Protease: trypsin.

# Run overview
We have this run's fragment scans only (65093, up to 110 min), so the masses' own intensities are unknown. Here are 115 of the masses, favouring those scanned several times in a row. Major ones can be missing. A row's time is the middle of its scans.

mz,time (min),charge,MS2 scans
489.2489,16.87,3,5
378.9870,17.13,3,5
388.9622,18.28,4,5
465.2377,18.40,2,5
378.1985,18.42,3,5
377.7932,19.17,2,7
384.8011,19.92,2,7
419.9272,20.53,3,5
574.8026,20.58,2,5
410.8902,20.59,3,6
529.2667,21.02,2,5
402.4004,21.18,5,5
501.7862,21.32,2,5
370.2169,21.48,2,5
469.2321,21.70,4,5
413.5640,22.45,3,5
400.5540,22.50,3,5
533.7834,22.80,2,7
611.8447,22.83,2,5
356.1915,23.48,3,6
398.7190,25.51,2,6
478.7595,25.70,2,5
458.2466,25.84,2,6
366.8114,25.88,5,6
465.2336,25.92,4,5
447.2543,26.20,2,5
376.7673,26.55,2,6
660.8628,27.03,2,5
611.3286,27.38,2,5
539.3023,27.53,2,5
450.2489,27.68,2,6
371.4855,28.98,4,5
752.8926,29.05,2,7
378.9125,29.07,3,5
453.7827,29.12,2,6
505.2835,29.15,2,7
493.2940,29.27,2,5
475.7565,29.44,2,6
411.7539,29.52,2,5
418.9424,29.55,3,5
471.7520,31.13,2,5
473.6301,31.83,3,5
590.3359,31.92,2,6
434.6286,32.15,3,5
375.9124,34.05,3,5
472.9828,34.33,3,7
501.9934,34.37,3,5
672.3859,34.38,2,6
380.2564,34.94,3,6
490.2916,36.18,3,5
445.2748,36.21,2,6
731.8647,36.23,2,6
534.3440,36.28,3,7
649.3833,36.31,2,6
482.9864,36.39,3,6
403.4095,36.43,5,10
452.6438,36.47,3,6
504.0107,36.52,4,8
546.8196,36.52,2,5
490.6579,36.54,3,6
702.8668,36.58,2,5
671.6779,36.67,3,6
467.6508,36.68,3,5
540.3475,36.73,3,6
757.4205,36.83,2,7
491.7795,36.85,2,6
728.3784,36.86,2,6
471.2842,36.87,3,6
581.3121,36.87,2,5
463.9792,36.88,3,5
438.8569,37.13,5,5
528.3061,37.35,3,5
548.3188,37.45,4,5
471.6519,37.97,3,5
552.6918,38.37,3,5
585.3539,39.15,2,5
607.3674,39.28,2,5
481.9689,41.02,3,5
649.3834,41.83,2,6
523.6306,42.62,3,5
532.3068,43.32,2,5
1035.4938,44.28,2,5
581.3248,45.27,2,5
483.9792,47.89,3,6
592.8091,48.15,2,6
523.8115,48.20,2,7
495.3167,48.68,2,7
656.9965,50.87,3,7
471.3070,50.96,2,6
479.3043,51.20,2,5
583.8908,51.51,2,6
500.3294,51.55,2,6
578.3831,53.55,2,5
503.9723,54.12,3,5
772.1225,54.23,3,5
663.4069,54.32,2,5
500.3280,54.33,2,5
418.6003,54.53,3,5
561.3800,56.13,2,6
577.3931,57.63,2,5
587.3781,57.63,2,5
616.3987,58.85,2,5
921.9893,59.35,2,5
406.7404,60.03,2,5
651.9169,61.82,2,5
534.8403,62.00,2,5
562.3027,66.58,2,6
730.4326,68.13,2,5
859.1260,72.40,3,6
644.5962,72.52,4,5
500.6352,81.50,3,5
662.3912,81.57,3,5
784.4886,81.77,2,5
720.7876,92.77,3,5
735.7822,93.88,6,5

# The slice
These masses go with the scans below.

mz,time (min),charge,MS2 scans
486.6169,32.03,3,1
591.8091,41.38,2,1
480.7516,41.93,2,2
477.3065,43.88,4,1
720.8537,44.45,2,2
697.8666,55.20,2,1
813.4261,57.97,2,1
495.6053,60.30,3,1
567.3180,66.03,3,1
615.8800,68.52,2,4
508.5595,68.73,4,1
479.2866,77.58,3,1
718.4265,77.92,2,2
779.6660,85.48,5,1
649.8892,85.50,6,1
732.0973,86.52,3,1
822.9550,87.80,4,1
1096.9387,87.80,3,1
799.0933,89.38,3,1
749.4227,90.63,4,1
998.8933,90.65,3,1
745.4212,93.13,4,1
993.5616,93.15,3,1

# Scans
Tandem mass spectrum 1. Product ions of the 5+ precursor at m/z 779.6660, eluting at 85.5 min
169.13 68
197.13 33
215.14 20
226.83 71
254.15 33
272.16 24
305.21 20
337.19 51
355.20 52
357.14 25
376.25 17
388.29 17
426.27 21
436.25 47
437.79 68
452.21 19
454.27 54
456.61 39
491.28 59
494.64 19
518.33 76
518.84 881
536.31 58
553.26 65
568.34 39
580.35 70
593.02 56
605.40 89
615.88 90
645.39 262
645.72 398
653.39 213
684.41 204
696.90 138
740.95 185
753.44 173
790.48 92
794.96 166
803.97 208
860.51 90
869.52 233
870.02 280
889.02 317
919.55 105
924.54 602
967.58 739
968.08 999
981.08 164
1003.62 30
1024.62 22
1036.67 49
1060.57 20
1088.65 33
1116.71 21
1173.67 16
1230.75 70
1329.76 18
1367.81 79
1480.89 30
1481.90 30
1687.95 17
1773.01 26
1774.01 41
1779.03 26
Candidate: (tmtpro)-ADIK(tmtpro)PGN(deam)SLTLGAIPVGTVIHNIELRPGK(tmtpro)
Estimated probability: 0.95
Runners-up: n/a
Fragment matches:
y3 +PGK(tmtpro)	605.40
y5^2 +LR	437.79
y6 +E	1003.62
y7 +I	1116.71
y8 +N	1230.75
y8^2	615.88
y9 +H	1367.81
y9^2	684.41
y9^3	456.61
y10 +I	1480.89
y10^2	740.95
y11^2 +V	790.48
y13^2 +GT	869.52
y15^2 +PV	967.58
y15^3	645.39
b1 +(tmtpro)-A	376.25
b2 +D	491.28
b4 +IK(tmtpro)	1036.67
b4^2	518.84
b7^2 +PGN(deam)	653.39
b8^2 +S	696.90
b9^2 +L	753.44
b10^2 +T	803.97
b11^2 +L	860.51
b12^2 +G	889.02
b13^2 +A	924.54
b14^2 +I	981.08
b10-H2O^2	794.96
int. PV-CO	169.13
int. PV	197.13
int. LT	215.14
int. PVG	254.15
int. TLG	272.16
int. PVGT	355.20
int. PGN(deam)S	357.14
int. PVGTV	454.27
whole tag	305.21
y15^3 iso1	645.72
y13^2 iso1	870.02
y15^2 iso1	968.08
y10 iso1	1481.90

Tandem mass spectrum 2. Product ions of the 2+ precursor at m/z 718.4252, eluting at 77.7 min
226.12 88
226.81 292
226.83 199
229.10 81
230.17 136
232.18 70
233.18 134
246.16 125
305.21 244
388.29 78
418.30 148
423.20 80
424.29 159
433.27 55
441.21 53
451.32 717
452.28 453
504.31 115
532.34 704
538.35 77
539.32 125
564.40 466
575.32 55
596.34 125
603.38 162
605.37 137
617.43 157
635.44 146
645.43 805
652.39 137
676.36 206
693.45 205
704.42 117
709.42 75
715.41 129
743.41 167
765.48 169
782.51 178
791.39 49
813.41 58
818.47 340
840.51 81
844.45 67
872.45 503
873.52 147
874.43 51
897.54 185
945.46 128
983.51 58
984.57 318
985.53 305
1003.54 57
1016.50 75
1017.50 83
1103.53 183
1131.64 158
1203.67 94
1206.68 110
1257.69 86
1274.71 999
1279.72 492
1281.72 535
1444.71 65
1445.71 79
Candidate: (tmtpro)-FSGFELK(tmtpro)
Estimated probability: 0.99
Runners-up: n/a
Fragment matches:
y1 +K(tmtpro)	451.32
y2 +L	564.40
y3 +E	693.45
y4 +F	840.51
y5 +G	897.54
y6 +S	984.57
b1 +(tmtpro)-F	452.28
b2 +S	539.32
b3 +G	596.34
b4 +F	743.41
b5 +E	872.45
b6 +L	985.53
a1	424.29
a4	715.41
a5	844.45
p-H2O^2	709.42
whole tag	305.21
Another precursor seems to contribute: (tmtpro)-QAVTNPQNTLFAIK(tmtpro) [z=3] - b2 504.31, b3 603.38, y3 635.44, b4 704.42, y4 782.51, b5 818.47

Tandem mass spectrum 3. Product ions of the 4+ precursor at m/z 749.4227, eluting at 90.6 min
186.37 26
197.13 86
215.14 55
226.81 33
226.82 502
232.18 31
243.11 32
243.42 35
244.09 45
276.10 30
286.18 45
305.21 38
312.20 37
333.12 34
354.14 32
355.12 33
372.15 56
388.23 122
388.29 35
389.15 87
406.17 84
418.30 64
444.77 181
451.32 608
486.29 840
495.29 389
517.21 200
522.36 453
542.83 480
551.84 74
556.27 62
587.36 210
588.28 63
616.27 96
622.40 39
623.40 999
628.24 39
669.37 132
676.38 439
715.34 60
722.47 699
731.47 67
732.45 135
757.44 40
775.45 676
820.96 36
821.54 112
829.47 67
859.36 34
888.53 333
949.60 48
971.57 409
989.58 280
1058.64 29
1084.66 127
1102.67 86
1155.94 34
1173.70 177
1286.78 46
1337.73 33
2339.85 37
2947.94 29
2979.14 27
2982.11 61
Candidate: (tmtpro)-IEEVLTLALQNEPSGM(ox)QVVTAK(tmtpro)
Estimated probability: 0.99
Runners-up: n/a
Fragment matches:
y1 +K(tmtpro)	451.32
y2 +A	522.36
y3 +T	623.40
y3^2	312.20
y4 +V	722.47
y5 +V	821.54
y6 +Q	949.60
y10	1337.73
y10^2	669.37
b1 +(tmtpro)-I	418.30
b3 +EE	676.38
b4 +V	775.45
b5 +L	888.53
b6 +T	989.58
b7 +L	1102.67
b8 +A	1173.70
b9 +L	1286.78
b4-H2O	757.44
b6-H2O	971.57
b7-H2O	1084.66
int. LT-H2O	197.13
int. LT	215.14
int. QN	243.11
int. NE	244.09
int. M(ox)Q	276.10
int. TLA	286.18
int. GM(ox)Q	333.12
int. QNE-H2O	354.14
int. QNE	372.15
int. PSGM(ox)	389.15
int. PSGM(ox)Q	517.21
int. PSGM(ox)QV	616.27
whole tag	305.21

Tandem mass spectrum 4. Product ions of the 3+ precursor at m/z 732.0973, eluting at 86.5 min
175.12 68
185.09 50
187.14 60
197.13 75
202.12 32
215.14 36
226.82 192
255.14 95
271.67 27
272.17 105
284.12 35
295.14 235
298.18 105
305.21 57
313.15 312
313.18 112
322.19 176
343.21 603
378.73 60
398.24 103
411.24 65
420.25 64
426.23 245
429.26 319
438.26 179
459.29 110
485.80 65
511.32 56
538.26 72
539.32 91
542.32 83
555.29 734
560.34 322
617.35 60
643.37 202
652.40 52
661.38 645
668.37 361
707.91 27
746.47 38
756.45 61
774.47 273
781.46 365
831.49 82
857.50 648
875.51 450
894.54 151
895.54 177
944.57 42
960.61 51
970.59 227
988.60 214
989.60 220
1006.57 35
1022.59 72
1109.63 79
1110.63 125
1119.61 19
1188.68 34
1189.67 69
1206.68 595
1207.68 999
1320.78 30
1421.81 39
Candidate: (tmtpro)-PGTTITIPSQLLLPDAPR
Estimated probability: 0.99
Runners-up: n/a
Fragment matches:
y1 +R	175.12
y2 +P	272.17
y3 +A	343.21
y5 +PD	555.29
y6 +L	668.37
y7 +L	781.46
y8 +L	894.54
y9 +Q	1022.59
y10 +S	1109.63
y11 +P	1206.68
b2 +(tmtpro)-PG	459.29
b3 +T	560.34
b4 +T	661.38
b5 +I	774.47
b6 +T	875.51
b7 +I	988.60
y2-NH3	255.14
y5-NH3	538.26
y11-H2O	1188.68
b3-H2O	542.32
b4-H2O	643.37
b5-H2O	756.45
b6-H2O	857.50
b7-H2O	970.59
a5	746.47
a7	960.61
int. PS	185.09
int. TI-CO	187.14
int. TI-H2O	197.13
int. TI	215.14
int. PDA	284.12
int. PSQ-H2O	295.14
int. IPS	298.18
int. PSQ	313.15
int. IPSQ	426.23
int. PSQLL	539.32
int. PSQLLL	652.40
whole tag	305.21
b7 iso1	989.60

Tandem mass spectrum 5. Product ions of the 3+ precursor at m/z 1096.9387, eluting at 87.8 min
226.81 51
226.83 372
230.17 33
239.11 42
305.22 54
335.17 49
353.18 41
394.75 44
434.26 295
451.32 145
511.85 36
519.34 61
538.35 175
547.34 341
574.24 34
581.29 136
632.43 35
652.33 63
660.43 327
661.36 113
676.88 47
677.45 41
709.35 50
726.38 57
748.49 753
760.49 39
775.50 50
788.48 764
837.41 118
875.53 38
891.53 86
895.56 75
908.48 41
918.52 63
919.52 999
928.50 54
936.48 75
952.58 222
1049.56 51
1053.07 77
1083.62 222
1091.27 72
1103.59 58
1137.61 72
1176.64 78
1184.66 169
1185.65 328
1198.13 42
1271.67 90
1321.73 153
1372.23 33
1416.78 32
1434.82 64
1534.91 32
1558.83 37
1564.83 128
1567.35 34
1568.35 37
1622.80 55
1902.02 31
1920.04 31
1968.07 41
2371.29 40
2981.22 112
Candidate: (tmtpro)-EIIQMPPGTVEAGQVIHTMGFPLSK(tmtpro)
Estimated probability: 0.99
Runners-up: n/a
Fragment matches:
y1 +K(tmtpro)	451.32
y2 +S	538.35
y4 +PL	748.49
y5 +F	895.56
y6 +G	952.58
y7 +M	1083.62
y8 +T	1184.66
y9 +H	1321.73
y9^2	661.36
y10 +I	1434.82
y20^2	1185.65
b1 +(tmtpro)-E	434.26
b2 +I	547.34
b3 +I	660.43
b4 +Q	788.48
b5 +M	919.52
b16	1968.07
b17^2 +H	1053.07
b18^2 +T	1103.59
y15-NH3	1902.02
y20-H2O^2	1176.64
a2	519.34
a3	632.43
a4	760.49
a5	891.53
p-NH3^3	1091.27
int. HT	239.11
int. PPGT	353.18
int. PPGTVE	581.29
whole tag	305.22

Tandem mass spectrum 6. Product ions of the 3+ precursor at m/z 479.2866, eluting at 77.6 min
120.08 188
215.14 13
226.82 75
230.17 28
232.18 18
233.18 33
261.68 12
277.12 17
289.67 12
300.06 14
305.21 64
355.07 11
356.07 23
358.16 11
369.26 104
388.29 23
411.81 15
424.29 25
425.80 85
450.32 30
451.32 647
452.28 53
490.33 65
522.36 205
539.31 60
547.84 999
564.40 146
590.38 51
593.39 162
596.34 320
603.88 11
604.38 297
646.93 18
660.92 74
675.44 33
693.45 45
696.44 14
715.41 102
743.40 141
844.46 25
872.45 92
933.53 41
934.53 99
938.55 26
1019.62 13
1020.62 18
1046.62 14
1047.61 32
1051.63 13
The same neutral mass as scan 2, at another charge and at about the same time. Shared peaks include scan 2's b1, b2, b3, b4, b5, y1, y2 and y3.
Candidate: (tmtpro)-FSGFELK(tmtpro)
Estimated probability: 0.99
Runners-up: n/a
Fragment matches:
y1 +K(tmtpro)	451.32
y2 +L	564.40
y3 +E	693.45
b1 +(tmtpro)-F	452.28
b2 +S	539.31
b3 +G	596.34
b4 +F	743.40
b5 +E	872.45
y3-H2O	675.44
a1	424.29
a4	715.41
a5	844.46
F immonium	120.08
whole tag	305.21

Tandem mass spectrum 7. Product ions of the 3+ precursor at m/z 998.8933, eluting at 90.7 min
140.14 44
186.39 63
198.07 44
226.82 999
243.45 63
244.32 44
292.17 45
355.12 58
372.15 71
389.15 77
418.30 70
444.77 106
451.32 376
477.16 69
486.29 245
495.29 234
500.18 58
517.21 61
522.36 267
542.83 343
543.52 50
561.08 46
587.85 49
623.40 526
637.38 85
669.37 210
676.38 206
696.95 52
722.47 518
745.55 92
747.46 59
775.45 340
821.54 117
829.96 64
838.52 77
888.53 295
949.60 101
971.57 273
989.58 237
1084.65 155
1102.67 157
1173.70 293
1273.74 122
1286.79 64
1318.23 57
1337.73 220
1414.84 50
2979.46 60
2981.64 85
Same neutral mass as scan 3, at another charge and at about the same time. Recurring here: that scan's y1, y2, y3, y4, y5, y6, y10 and y10^2.
Candidate: (tmtpro)-IEEVLTLALQNEPSGM(ox)QVVTAK(tmtpro)
Estimated probability: 0.99
Runners-up: n/a
Fragment matches:
y1 +K(tmtpro)	451.32
y2 +A	522.36
y3 +T	623.40
y4 +V	722.47
y5 +V	821.54
y6 +Q	949.60
y10	1337.73
y10^2	669.37
b1 +(tmtpro)-I	418.30
b3 +EE	676.38
b4 +V	775.45
b5 +L	888.53
b6 +T	989.58
b7 +L	1102.67
b8 +A	1173.70
b9 +L	1286.79
b10 +Q	1414.84
y10-CH4SO	1273.74
y10-CH4SO^2	637.38
b6-H2O	971.57
b7-H2O	1084.65
a4	747.46
int. QNE	372.15
int. PSGM(ox)	389.15
int. PSGM(ox)Q	517.21

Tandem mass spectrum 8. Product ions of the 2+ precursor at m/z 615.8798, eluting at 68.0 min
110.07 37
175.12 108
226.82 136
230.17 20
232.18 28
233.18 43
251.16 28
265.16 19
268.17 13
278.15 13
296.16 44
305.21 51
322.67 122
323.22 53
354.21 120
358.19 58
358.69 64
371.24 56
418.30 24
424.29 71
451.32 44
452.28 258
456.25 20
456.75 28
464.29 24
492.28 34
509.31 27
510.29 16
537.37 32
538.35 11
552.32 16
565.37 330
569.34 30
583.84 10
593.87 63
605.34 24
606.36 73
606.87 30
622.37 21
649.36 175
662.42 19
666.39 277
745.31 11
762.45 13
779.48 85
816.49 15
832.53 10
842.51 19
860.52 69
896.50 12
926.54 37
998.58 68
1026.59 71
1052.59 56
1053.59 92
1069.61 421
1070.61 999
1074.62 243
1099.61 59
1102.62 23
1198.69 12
Candidate: (tmtpro)-FLPPTPVR
Estimated probability: 0.99
Runners-up: n/a
Fragment matches:
y1 +R	175.12
y3 +PV	371.24
y5 +PT	569.34
y6 +P	666.39
y7 +L	779.48
b1 +(tmtpro)-F	452.28
b2 +L	565.37
b3 +P	662.42
b5 +PT	860.52
y3-NH3	354.21
y5-NH3	552.32
y6-NH3	649.36
y7-NH3	762.45
b5-H2O	842.51
a1	424.29
a2	537.37
a5	832.53
p-H2O^2	606.87
int. PPT-H2O	278.15
int. PPT	296.16
int. PPTPV	492.28
whole tag	305.21

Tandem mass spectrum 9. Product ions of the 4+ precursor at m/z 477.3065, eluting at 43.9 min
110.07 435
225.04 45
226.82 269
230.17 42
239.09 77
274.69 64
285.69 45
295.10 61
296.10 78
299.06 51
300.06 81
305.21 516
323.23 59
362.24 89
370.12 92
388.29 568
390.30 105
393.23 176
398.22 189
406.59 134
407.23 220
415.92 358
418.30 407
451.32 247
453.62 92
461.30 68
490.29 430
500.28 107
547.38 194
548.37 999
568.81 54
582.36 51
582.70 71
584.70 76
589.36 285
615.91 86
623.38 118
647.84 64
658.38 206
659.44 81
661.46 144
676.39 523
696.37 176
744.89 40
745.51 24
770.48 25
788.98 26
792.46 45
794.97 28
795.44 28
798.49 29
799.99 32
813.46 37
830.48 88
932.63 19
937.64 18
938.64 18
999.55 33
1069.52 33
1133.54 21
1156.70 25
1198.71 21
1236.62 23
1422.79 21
Candidate: (tmtpro)-GQVSHK(tmtpro)LPK(tmtpro)
Estimated probability: 0.99
Runners-up: n/a
Fragment matches:
y1 +K(tmtpro)	451.32
y2 +P	548.37
y2^2	274.69
y3 +L	661.46
y4^2 +K(tmtpro)	547.38
y5^2 +H	615.91
b1 +(tmtpro)-G	362.24
b2 +Q	490.29
b3 +V	589.36
b4 +S	676.39
b5 +H	813.46
b5^2	407.23
b6^2 +K(tmtpro)	623.38
b6^3	415.92
b7^3 +L	453.62
b4-H2O	658.38
b5-H2O	795.44
b5-H2O^2	398.22
int. SHK(tmtpro)L	770.48
H immonium	110.07
whole tag	305.21

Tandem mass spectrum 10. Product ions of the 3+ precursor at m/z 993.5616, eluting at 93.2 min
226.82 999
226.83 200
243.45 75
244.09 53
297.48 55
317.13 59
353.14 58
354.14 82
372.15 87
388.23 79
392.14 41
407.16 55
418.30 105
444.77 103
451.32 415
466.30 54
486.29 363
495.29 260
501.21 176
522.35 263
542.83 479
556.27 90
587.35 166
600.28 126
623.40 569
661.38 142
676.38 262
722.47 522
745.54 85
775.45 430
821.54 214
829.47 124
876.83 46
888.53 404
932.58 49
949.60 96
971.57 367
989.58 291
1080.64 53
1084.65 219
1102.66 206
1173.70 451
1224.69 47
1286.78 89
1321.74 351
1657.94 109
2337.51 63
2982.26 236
Relative to scan 7, the neutral mass is about 16.00 Da lighter. Shared peaks include that scan's b8, b9, y1, y2, y3, y4, y5 and y6. Shifted by that mass, divided by the ion's charge: that scan's y10 to 1321.74, y10^2 to 661.38.
Candidate: (tmtpro)-IEEVLTLALQNEPSGMQVVTAK(tmtpro)
Estimated probability: 0.99
Runners-up: n/a
Fragment matches:
y1 +K(tmtpro)	451.32
y2 +A	522.35
y3 +T	623.40
y4 +V	722.47
y5 +V	821.54
y6 +Q	949.60
y7 +M	1080.64
y9 +SG	1224.69
y10 +P	1321.74
y10^2	661.38
b1 +(tmtpro)-I	418.30
b3 +EE	676.38
b4 +V	775.45
b5 +L	888.53
b6 +T	989.58
b7 +L	1102.66
b8 +A	1173.70
b9 +L	1286.78
b12 +QNE	1657.94
y6-H2O^2	466.30
b6-H2O	971.57
b7-H2O	1084.65
int. NE	244.09
int. GMQ	317.13
int. QNE-H2O	354.14
int. QNE	372.15
int. PSGMQ	501.21
int. PSGMQV	600.28

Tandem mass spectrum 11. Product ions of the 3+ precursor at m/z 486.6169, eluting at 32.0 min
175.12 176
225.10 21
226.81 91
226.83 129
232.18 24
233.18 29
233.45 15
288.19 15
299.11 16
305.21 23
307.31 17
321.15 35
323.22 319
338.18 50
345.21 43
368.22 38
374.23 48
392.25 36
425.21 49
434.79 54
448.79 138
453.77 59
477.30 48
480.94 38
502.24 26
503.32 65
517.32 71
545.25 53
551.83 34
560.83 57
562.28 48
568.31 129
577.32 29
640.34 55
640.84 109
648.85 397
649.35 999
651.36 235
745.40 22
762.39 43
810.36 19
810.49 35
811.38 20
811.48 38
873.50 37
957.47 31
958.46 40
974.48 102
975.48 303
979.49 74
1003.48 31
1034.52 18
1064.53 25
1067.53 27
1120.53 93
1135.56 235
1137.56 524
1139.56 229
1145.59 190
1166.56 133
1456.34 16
Candidate: no reliable match

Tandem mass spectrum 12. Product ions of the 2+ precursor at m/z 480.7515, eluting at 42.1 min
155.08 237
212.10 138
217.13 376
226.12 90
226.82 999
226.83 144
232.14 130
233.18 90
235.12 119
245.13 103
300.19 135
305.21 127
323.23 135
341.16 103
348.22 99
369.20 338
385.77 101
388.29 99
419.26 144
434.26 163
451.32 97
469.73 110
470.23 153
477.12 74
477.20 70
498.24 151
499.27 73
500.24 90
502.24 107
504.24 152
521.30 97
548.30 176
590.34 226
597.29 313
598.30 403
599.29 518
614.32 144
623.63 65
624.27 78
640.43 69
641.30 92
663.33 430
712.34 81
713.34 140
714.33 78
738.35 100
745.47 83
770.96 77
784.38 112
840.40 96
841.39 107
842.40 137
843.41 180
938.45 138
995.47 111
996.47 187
Candidate: no reliable match

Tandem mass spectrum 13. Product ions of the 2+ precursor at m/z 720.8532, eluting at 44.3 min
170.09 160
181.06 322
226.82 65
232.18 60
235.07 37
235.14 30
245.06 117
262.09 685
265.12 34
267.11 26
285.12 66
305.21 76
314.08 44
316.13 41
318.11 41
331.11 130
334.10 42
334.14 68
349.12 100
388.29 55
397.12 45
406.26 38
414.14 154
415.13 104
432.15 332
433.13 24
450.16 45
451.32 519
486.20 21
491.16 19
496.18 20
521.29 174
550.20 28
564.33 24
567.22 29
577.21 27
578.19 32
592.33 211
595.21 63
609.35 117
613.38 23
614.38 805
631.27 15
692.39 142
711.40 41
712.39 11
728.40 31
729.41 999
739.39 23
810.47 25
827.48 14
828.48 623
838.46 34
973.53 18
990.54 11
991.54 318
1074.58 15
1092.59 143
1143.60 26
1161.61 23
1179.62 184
Candidate: NM(ox)STYVDYK(tmtpro)
Estimated probability: 0.99
Runners-up: n/a
Fragment matches:
y1 +K(tmtpro)	451.32
y2 +Y	614.38
y3 +D	729.41
y4 +V	828.48
y5 +Y	991.54
y6 +T	1092.59
y7 +S	1179.62
b2 +NM(ox)	262.09
b3 +S	349.12
b4 +T	450.16
y3-H2O	711.40
y3-NH3	712.39
y4-H2O	810.47
y5-H2O	973.53
y6-H2O	1074.58
y7-H2O	1161.61
b2-NH3	245.06
b3-CH4SO	285.12
b3-H2O	331.11
b4-H2O	432.15
b4-NH3	433.13
b5-H2O	595.21
int. M(ox)S	235.07
int. TY	265.12
whole tag	305.21

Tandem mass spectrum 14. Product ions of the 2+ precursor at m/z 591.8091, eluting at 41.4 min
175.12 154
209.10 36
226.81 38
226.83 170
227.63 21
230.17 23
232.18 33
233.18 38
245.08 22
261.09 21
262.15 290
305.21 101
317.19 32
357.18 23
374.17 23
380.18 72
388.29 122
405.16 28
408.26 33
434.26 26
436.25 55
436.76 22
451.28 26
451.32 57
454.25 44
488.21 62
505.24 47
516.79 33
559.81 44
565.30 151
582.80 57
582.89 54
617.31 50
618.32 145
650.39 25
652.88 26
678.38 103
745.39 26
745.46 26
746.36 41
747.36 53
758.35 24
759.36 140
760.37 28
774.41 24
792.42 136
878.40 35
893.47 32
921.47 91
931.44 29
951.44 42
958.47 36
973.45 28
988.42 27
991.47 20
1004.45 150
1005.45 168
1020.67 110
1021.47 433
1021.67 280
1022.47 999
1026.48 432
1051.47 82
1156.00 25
Candidate: (tmtpro)-MEINESR
Estimated probability: 0.98
Runners-up: n/a
Fragment matches:
y1 +R	175.12
y2 +S	262.15
y4 +NE	505.24
y5 +I	618.32
y6 +E	747.36
b1 +(tmtpro)-M	436.25
b2 +E	565.30
b3 +I	678.38
b4 +N	792.42
b5 +E	921.47
y3-NH3	374.17
y4-NH3	488.21
b4-H2O	774.41
b6-NH3	991.47
a1	408.26
a3	650.39
a5	893.47
p-H2O^2	582.80
int. EIN	357.18
whole tag	305.21

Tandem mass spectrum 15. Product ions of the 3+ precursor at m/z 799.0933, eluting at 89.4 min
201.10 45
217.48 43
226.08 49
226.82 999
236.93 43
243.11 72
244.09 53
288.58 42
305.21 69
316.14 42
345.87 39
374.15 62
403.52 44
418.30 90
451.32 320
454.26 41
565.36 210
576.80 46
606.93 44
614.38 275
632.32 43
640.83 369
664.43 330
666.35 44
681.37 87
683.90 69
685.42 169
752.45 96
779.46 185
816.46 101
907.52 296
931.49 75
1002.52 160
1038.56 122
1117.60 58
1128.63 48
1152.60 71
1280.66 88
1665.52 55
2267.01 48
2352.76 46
Candidate: (tmtpro)-LFVDQMNQIADMAYK(tmtpro)
Estimated probability: 0.99
Runners-up: n/a
Fragment matches:
y1 +K(tmtpro)	451.32
y2 +Y	614.38
y3 +A	685.42
y4 +M	816.46
y5 +D	931.49
y6 +A	1002.52
b1 +(tmtpro)-L	418.30
b2 +F	565.36
b3 +V	664.43
b4 +D	779.46
b5 +Q	907.52
b6 +M	1038.56
b7 +N	1152.60
b8 +Q	1280.66
int. NQ	243.11
int. DQ	244.09
int. QMN	374.15
whole tag	305.21

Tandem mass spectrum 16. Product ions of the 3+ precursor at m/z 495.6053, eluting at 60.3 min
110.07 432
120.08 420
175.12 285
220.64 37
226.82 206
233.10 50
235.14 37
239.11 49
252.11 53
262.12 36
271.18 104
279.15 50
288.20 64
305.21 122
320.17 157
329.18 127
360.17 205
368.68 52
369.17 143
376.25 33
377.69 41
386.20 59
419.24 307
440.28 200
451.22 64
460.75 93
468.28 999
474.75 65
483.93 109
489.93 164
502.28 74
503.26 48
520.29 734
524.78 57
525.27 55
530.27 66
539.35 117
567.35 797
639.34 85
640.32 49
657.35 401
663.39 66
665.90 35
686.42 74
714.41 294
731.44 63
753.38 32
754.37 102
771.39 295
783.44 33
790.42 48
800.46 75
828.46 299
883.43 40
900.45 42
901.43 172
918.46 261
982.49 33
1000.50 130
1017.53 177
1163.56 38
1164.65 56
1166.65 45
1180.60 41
Candidate: (tmtpro)-YVFNHTMLR
Estimated probability: 0.99
Runners-up: n/a
Fragment matches:
y1 +R	175.12
y2 +L	288.20
y3 +M	419.24
y4 +T	520.29
y5 +H	657.35
y5^2	329.18
y6 +N	771.39
y6^2	386.20
y7 +F	918.46
y8 +V	1017.53
b1 +(tmtpro)-Y	468.28
b2 +V	567.35
b3 +F	714.41
b4 +N	828.46
y2-NH3	271.18
y4-H2O	502.28
y4-NH3	503.26
y5-H2O	639.34
y5-NH3	640.32
y5-H2O^2	320.17
y6-H2O	753.38
y6-NH3	754.37
y6-NH3^2	377.69
y7-H2O	900.45
y7-NH3	901.43
y7-NH3^2	451.22
y8-NH3	1000.50
b5-NH3^2	474.75
b6-H2O^2	524.78
b6-NH3^2	525.27
a1	440.28
a2	539.35
a3	686.42
a4	800.46
p-NH3^3	489.93
int. TM	233.10
int. HT	239.11
int. NH	252.11
int. FN	262.12
H immonium	110.07
F immonium	120.08
whole tag	305.21

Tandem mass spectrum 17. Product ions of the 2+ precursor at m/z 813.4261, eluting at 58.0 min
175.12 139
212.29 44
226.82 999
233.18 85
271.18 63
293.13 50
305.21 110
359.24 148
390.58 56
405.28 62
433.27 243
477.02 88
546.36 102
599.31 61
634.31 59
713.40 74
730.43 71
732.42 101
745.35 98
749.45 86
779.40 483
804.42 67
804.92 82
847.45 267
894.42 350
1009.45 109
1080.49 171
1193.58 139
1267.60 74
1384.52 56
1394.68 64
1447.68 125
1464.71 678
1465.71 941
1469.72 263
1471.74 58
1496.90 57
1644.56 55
Candidate: (tmtpro)-QIADDYQQ(deam)ALR
Estimated probability: 0.90
Runners-up: (tmtpro)-QIADDYQ(deam)QALR (prob. 0.10)
The doubt is over which residue is modified.
Fragment matches, taking the likeliest candidate:
y1 +R	175.12
y3 +AL	359.24
y6 +YQQ(deam)	779.40
y7 +D	894.42
y8 +D	1009.45
y9 +A	1080.49
y10 +I	1193.58
b1 +(tmtpro)-Q	433.27
b2 +I	546.36
b4 +AD	732.42
b5 +D	847.45
b8 +YQQ(deam)	1267.60
y2-NH3	271.18
y5-NH3	599.31
a1	405.28
p-H2O^2	804.42
p-NH3^2	804.92
whole tag	305.21

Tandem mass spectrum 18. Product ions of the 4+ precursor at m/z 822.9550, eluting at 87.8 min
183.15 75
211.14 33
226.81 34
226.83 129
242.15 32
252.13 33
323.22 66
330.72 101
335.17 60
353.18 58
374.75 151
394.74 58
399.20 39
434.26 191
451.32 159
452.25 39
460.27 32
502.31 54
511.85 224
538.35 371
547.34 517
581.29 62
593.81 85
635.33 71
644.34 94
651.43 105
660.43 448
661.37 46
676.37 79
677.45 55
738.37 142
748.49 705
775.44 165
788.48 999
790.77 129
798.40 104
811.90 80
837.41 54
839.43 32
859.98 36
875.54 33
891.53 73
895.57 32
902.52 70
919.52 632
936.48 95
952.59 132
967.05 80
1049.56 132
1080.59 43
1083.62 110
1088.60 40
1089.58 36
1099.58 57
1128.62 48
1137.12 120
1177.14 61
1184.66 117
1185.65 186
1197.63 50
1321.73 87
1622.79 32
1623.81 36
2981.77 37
Same neutral mass as scan 5, at another charge and at about the same time. The peaks in common include scan 5's y2, y4, y6, y7, y8, y9, y9^2 and y20^2.
Candidate: (tmtpro)-EIIQMPPGTVEAGQVIHTMGFPLSK(tmtpro)
Estimated probability: 0.99
Runners-up: n/a
Fragment matches:
y1 +K(tmtpro)	451.32
y2 +S	538.35
y3 +L	651.43
y4 +P	748.49
y4^2	374.75
y6 +GF	952.59
y7 +M	1083.62
y8 +T	1184.66
y9 +H	1321.73
y9^2	661.37
y13^2	859.98
y18^2	1088.60
y19^2 +P	1137.12
y20^2 +P	1185.65
y20^3	790.77
b1 +(tmtpro)-E	434.26
b2 +I	547.34
b3 +I	660.43
b4 +Q	788.48
b5 +M	919.52
b20^2	1197.63
a5	891.53
int. PL-CO	183.15
int. PL	211.14
int. IQ	242.15
int. PPG	252.13
int. PPGT	353.18
int. PPGTV	452.25
int. PPGTVE	581.29

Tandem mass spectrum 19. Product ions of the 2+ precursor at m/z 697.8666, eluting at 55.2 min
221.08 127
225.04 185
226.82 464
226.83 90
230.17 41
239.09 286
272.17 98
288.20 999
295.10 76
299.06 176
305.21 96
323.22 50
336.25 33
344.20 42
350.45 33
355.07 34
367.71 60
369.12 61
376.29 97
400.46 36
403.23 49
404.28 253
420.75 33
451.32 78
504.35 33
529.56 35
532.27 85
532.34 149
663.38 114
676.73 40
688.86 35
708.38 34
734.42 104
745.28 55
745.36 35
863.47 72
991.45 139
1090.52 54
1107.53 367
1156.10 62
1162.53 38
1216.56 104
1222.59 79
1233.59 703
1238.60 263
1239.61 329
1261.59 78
Candidate: (tmtpro)-VQMAEEDLR
Estimated probability: 0.99
Runners-up: n/a
Fragment matches:
y2 +LR	288.20
y3 +D	403.23
y4 +E	532.27
y8	991.45
b1 +(tmtpro)-V	404.28
b2 +Q	532.34
b3 +M	663.38
b4 +A	734.42
b5 +E	863.47
b7 +ED	1107.53
a1	376.29
a2	504.35
p-H2O^2	688.86
whole tag	305.21

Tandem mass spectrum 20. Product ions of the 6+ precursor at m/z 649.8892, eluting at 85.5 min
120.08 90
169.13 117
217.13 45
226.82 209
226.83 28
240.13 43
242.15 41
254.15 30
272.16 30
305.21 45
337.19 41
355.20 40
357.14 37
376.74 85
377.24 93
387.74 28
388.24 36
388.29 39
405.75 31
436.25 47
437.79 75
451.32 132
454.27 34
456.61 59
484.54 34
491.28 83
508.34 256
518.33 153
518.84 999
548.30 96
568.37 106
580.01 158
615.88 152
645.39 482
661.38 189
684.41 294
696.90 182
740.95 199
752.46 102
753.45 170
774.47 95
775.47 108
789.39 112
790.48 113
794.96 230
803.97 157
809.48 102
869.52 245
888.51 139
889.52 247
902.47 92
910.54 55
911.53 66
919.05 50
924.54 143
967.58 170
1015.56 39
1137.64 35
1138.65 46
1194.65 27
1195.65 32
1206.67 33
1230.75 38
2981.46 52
Same neutral mass as scan 1, at another charge and at about the same time. Shared peaks include scan 1's y8^2, y9^2, y9^3, y10^2, y11^2, y13^2, y15^2 and y15^3.
Candidate: (tmtpro)-ADIK(tmtpro)PGN(deam)SLTLGAIPVGTVIHNIELRPGK(tmtpro)
Estimated probability: 0.90
Runners-up: n/a
Fragment matches:
y1 +K(tmtpro)	451.32
y2 +G	508.34
y5^2 +LRP	437.79
y8 +NIE	1230.75
y8^2	615.88
y9^2 +H	684.41
y9^3	456.61
y10^2 +I	740.95
y11^2 +V	790.48
y13^2 +GT	869.52
y13^3	580.01
y14^2 +V	919.05
y15^2 +P	967.58
y15^3	645.39
b2 +(tmtpro)-AD	491.28
b4^2 +IK(tmtpro)	518.84
b8^2	696.90
b10^2 +LT	803.97
b13^2 +LGA	924.54
y14-NH3^2	910.54
b10-H2O^2	794.96
int. LGA	242.15
int. PVG	254.15
int. TLG	272.16
int. PVGT	355.20
int. PGN(deam)S	357.14
int. PVGTV	454.27
whole tag	305.21

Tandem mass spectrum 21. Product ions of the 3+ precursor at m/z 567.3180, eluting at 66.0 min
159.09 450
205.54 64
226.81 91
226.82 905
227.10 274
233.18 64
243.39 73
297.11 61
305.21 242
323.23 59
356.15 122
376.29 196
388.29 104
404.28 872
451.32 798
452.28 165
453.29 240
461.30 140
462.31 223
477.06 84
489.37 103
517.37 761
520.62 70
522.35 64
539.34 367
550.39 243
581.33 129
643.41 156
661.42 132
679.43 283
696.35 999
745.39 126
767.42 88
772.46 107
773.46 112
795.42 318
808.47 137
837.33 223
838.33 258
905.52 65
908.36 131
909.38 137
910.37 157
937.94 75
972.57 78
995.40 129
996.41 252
Candidate: (tmtpro)-FEDVPEEVK(tmtpro)
Estimated probability: 0.99
Runners-up: n/a
Fragment matches:
y1 +K(tmtpro)	451.32
y2 +V	550.39
y3 +E	679.43
y4 +E	808.47
y5 +P	905.52
b1 +(tmtpro)-F	452.28
b2 +E	581.33
b3 +D	696.35
b4 +V	795.42
y3-H2O	661.42
a4	767.42
int. PEE	356.15
whole tag	305.21

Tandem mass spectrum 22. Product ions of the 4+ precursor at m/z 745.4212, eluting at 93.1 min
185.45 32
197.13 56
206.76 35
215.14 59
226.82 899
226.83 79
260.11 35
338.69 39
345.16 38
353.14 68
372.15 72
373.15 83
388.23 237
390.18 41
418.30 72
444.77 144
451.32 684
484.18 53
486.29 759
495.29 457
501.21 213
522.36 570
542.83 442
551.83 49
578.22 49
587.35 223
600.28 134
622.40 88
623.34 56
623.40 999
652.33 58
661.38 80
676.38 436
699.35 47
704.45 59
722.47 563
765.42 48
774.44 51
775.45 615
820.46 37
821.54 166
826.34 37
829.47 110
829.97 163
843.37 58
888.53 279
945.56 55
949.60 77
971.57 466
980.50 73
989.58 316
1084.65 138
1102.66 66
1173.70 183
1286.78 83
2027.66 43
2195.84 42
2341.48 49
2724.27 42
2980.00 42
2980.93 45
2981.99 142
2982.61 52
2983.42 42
Same neutral mass as scan 10, at another charge and at about the same time. Shared peaks include scan 10's b9, y1, y2, y3, y4, y5, y6 and y10^2.
Candidate: (tmtpro)-IEEVLTLALQNEPSGMQVVTAK(tmtpro)
Estimated probability: 0.99
Runners-up: n/a
Fragment matches:
y1 +K(tmtpro)	451.32
y2 +A	522.36
y3 +T	623.40
y4 +V	722.47
y5 +V	821.54
y6 +Q	949.60
y10^2	661.38
b1 +(tmtpro)-I	418.30
b3 +EE	676.38
b4 +V	775.45
b5 +L	888.53
b6 +T	989.58
b7 +L	1102.66
b8 +A	1173.70
b9 +L	1286.78
y4-H2O	704.45
b6-H2O	971.57
b7-H2O	1084.65
int. LT-H2O	197.13
int. LT	215.14
int. MQ	260.11
int. QNE	372.15
int. PSGM	373.15
int. PSGMQ	501.21
int. PSGMQV	600.28

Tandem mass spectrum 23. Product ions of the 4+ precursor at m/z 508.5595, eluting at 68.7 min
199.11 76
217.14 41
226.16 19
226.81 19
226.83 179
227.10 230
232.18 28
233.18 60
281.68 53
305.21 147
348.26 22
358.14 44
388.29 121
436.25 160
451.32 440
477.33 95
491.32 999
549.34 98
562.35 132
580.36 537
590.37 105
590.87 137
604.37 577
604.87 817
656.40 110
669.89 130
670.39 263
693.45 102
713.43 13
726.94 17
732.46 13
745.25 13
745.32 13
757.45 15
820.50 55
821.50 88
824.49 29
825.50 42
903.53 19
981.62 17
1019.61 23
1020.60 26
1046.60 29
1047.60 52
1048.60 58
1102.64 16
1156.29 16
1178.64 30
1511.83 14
Candidate: (tmtpro)-MLK(tmtpro)PEMIEK(tmtpro)
Estimated probability: 0.99
Runners-up: n/a
Fragment matches:
y1 +K(tmtpro)	451.32
y1^2	226.16
y2 +E	580.36
y3 +I	693.45
y4 +M	824.49
b1 +(tmtpro)-M	436.25
b2 +L	549.34
b3^2 +K(tmtpro)	491.32
b5^2 +PE	604.37
b6^2 +M	669.89
y2-H2O	562.35
y2-H2O^2	281.68
int. PE-CO	199.11
int. PE	227.10
int. PEM	358.14
whole tag	305.21
b5^2 iso1	604.87

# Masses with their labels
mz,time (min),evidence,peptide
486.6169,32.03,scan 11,unknown
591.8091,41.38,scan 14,(tmtpro)-MEINESR
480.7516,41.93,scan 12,unknown
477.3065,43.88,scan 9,(tmtpro)-GQVSHK(tmtpro)LPK(tmtpro)
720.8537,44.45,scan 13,NM(ox)STYVDYK(tmtpro)
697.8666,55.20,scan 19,(tmtpro)-VQMAEEDLR
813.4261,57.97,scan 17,(tmtpro)-QIADDYQQ(deam)ALR (site uncertain)
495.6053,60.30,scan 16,(tmtpro)-YVFNHTMLR
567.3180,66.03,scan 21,(tmtpro)-FEDVPEEVK(tmtpro)
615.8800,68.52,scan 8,(tmtpro)-FLPPTPVR
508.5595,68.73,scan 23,(tmtpro)-MLK(tmtpro)PEMIEK(tmtpro)
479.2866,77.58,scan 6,(tmtpro)-FSGFELK(tmtpro)
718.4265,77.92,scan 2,(tmtpro)-FSGFELK(tmtpro)
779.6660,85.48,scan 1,(tmtpro)-ADIK(tmtpro)PGN(deam)SLTLGAIPVGTVIHNIELRPGK(tmtpro)
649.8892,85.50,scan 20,(tmtpro)-ADIK(tmtpro)PGN(deam)SLTLGAIPVGTVIHNIELRPGK(tmtpro)
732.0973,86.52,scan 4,(tmtpro)-PGTTITIPSQLLLPDAPR
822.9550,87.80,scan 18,(tmtpro)-EIIQMPPGTVEAGQVIHTMGFPLSK(tmtpro)
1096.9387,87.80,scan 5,(tmtpro)-EIIQMPPGTVEAGQVIHTMGFPLSK(tmtpro)
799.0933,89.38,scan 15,(tmtpro)-LFVDQMNQIADMAYK(tmtpro)
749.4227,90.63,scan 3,(tmtpro)-IEEVLTLALQNEPSGM(ox)QVVTAK(tmtpro)
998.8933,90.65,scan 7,(tmtpro)-IEEVLTLALQNEPSGM(ox)QVVTAK(tmtpro)
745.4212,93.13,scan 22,(tmtpro)-IEEVLTLALQNEPSGMQVVTAK(tmtpro)
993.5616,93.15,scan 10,(tmtpro)-IEEVLTLALQNEPSGMQVVTAK(tmtpro)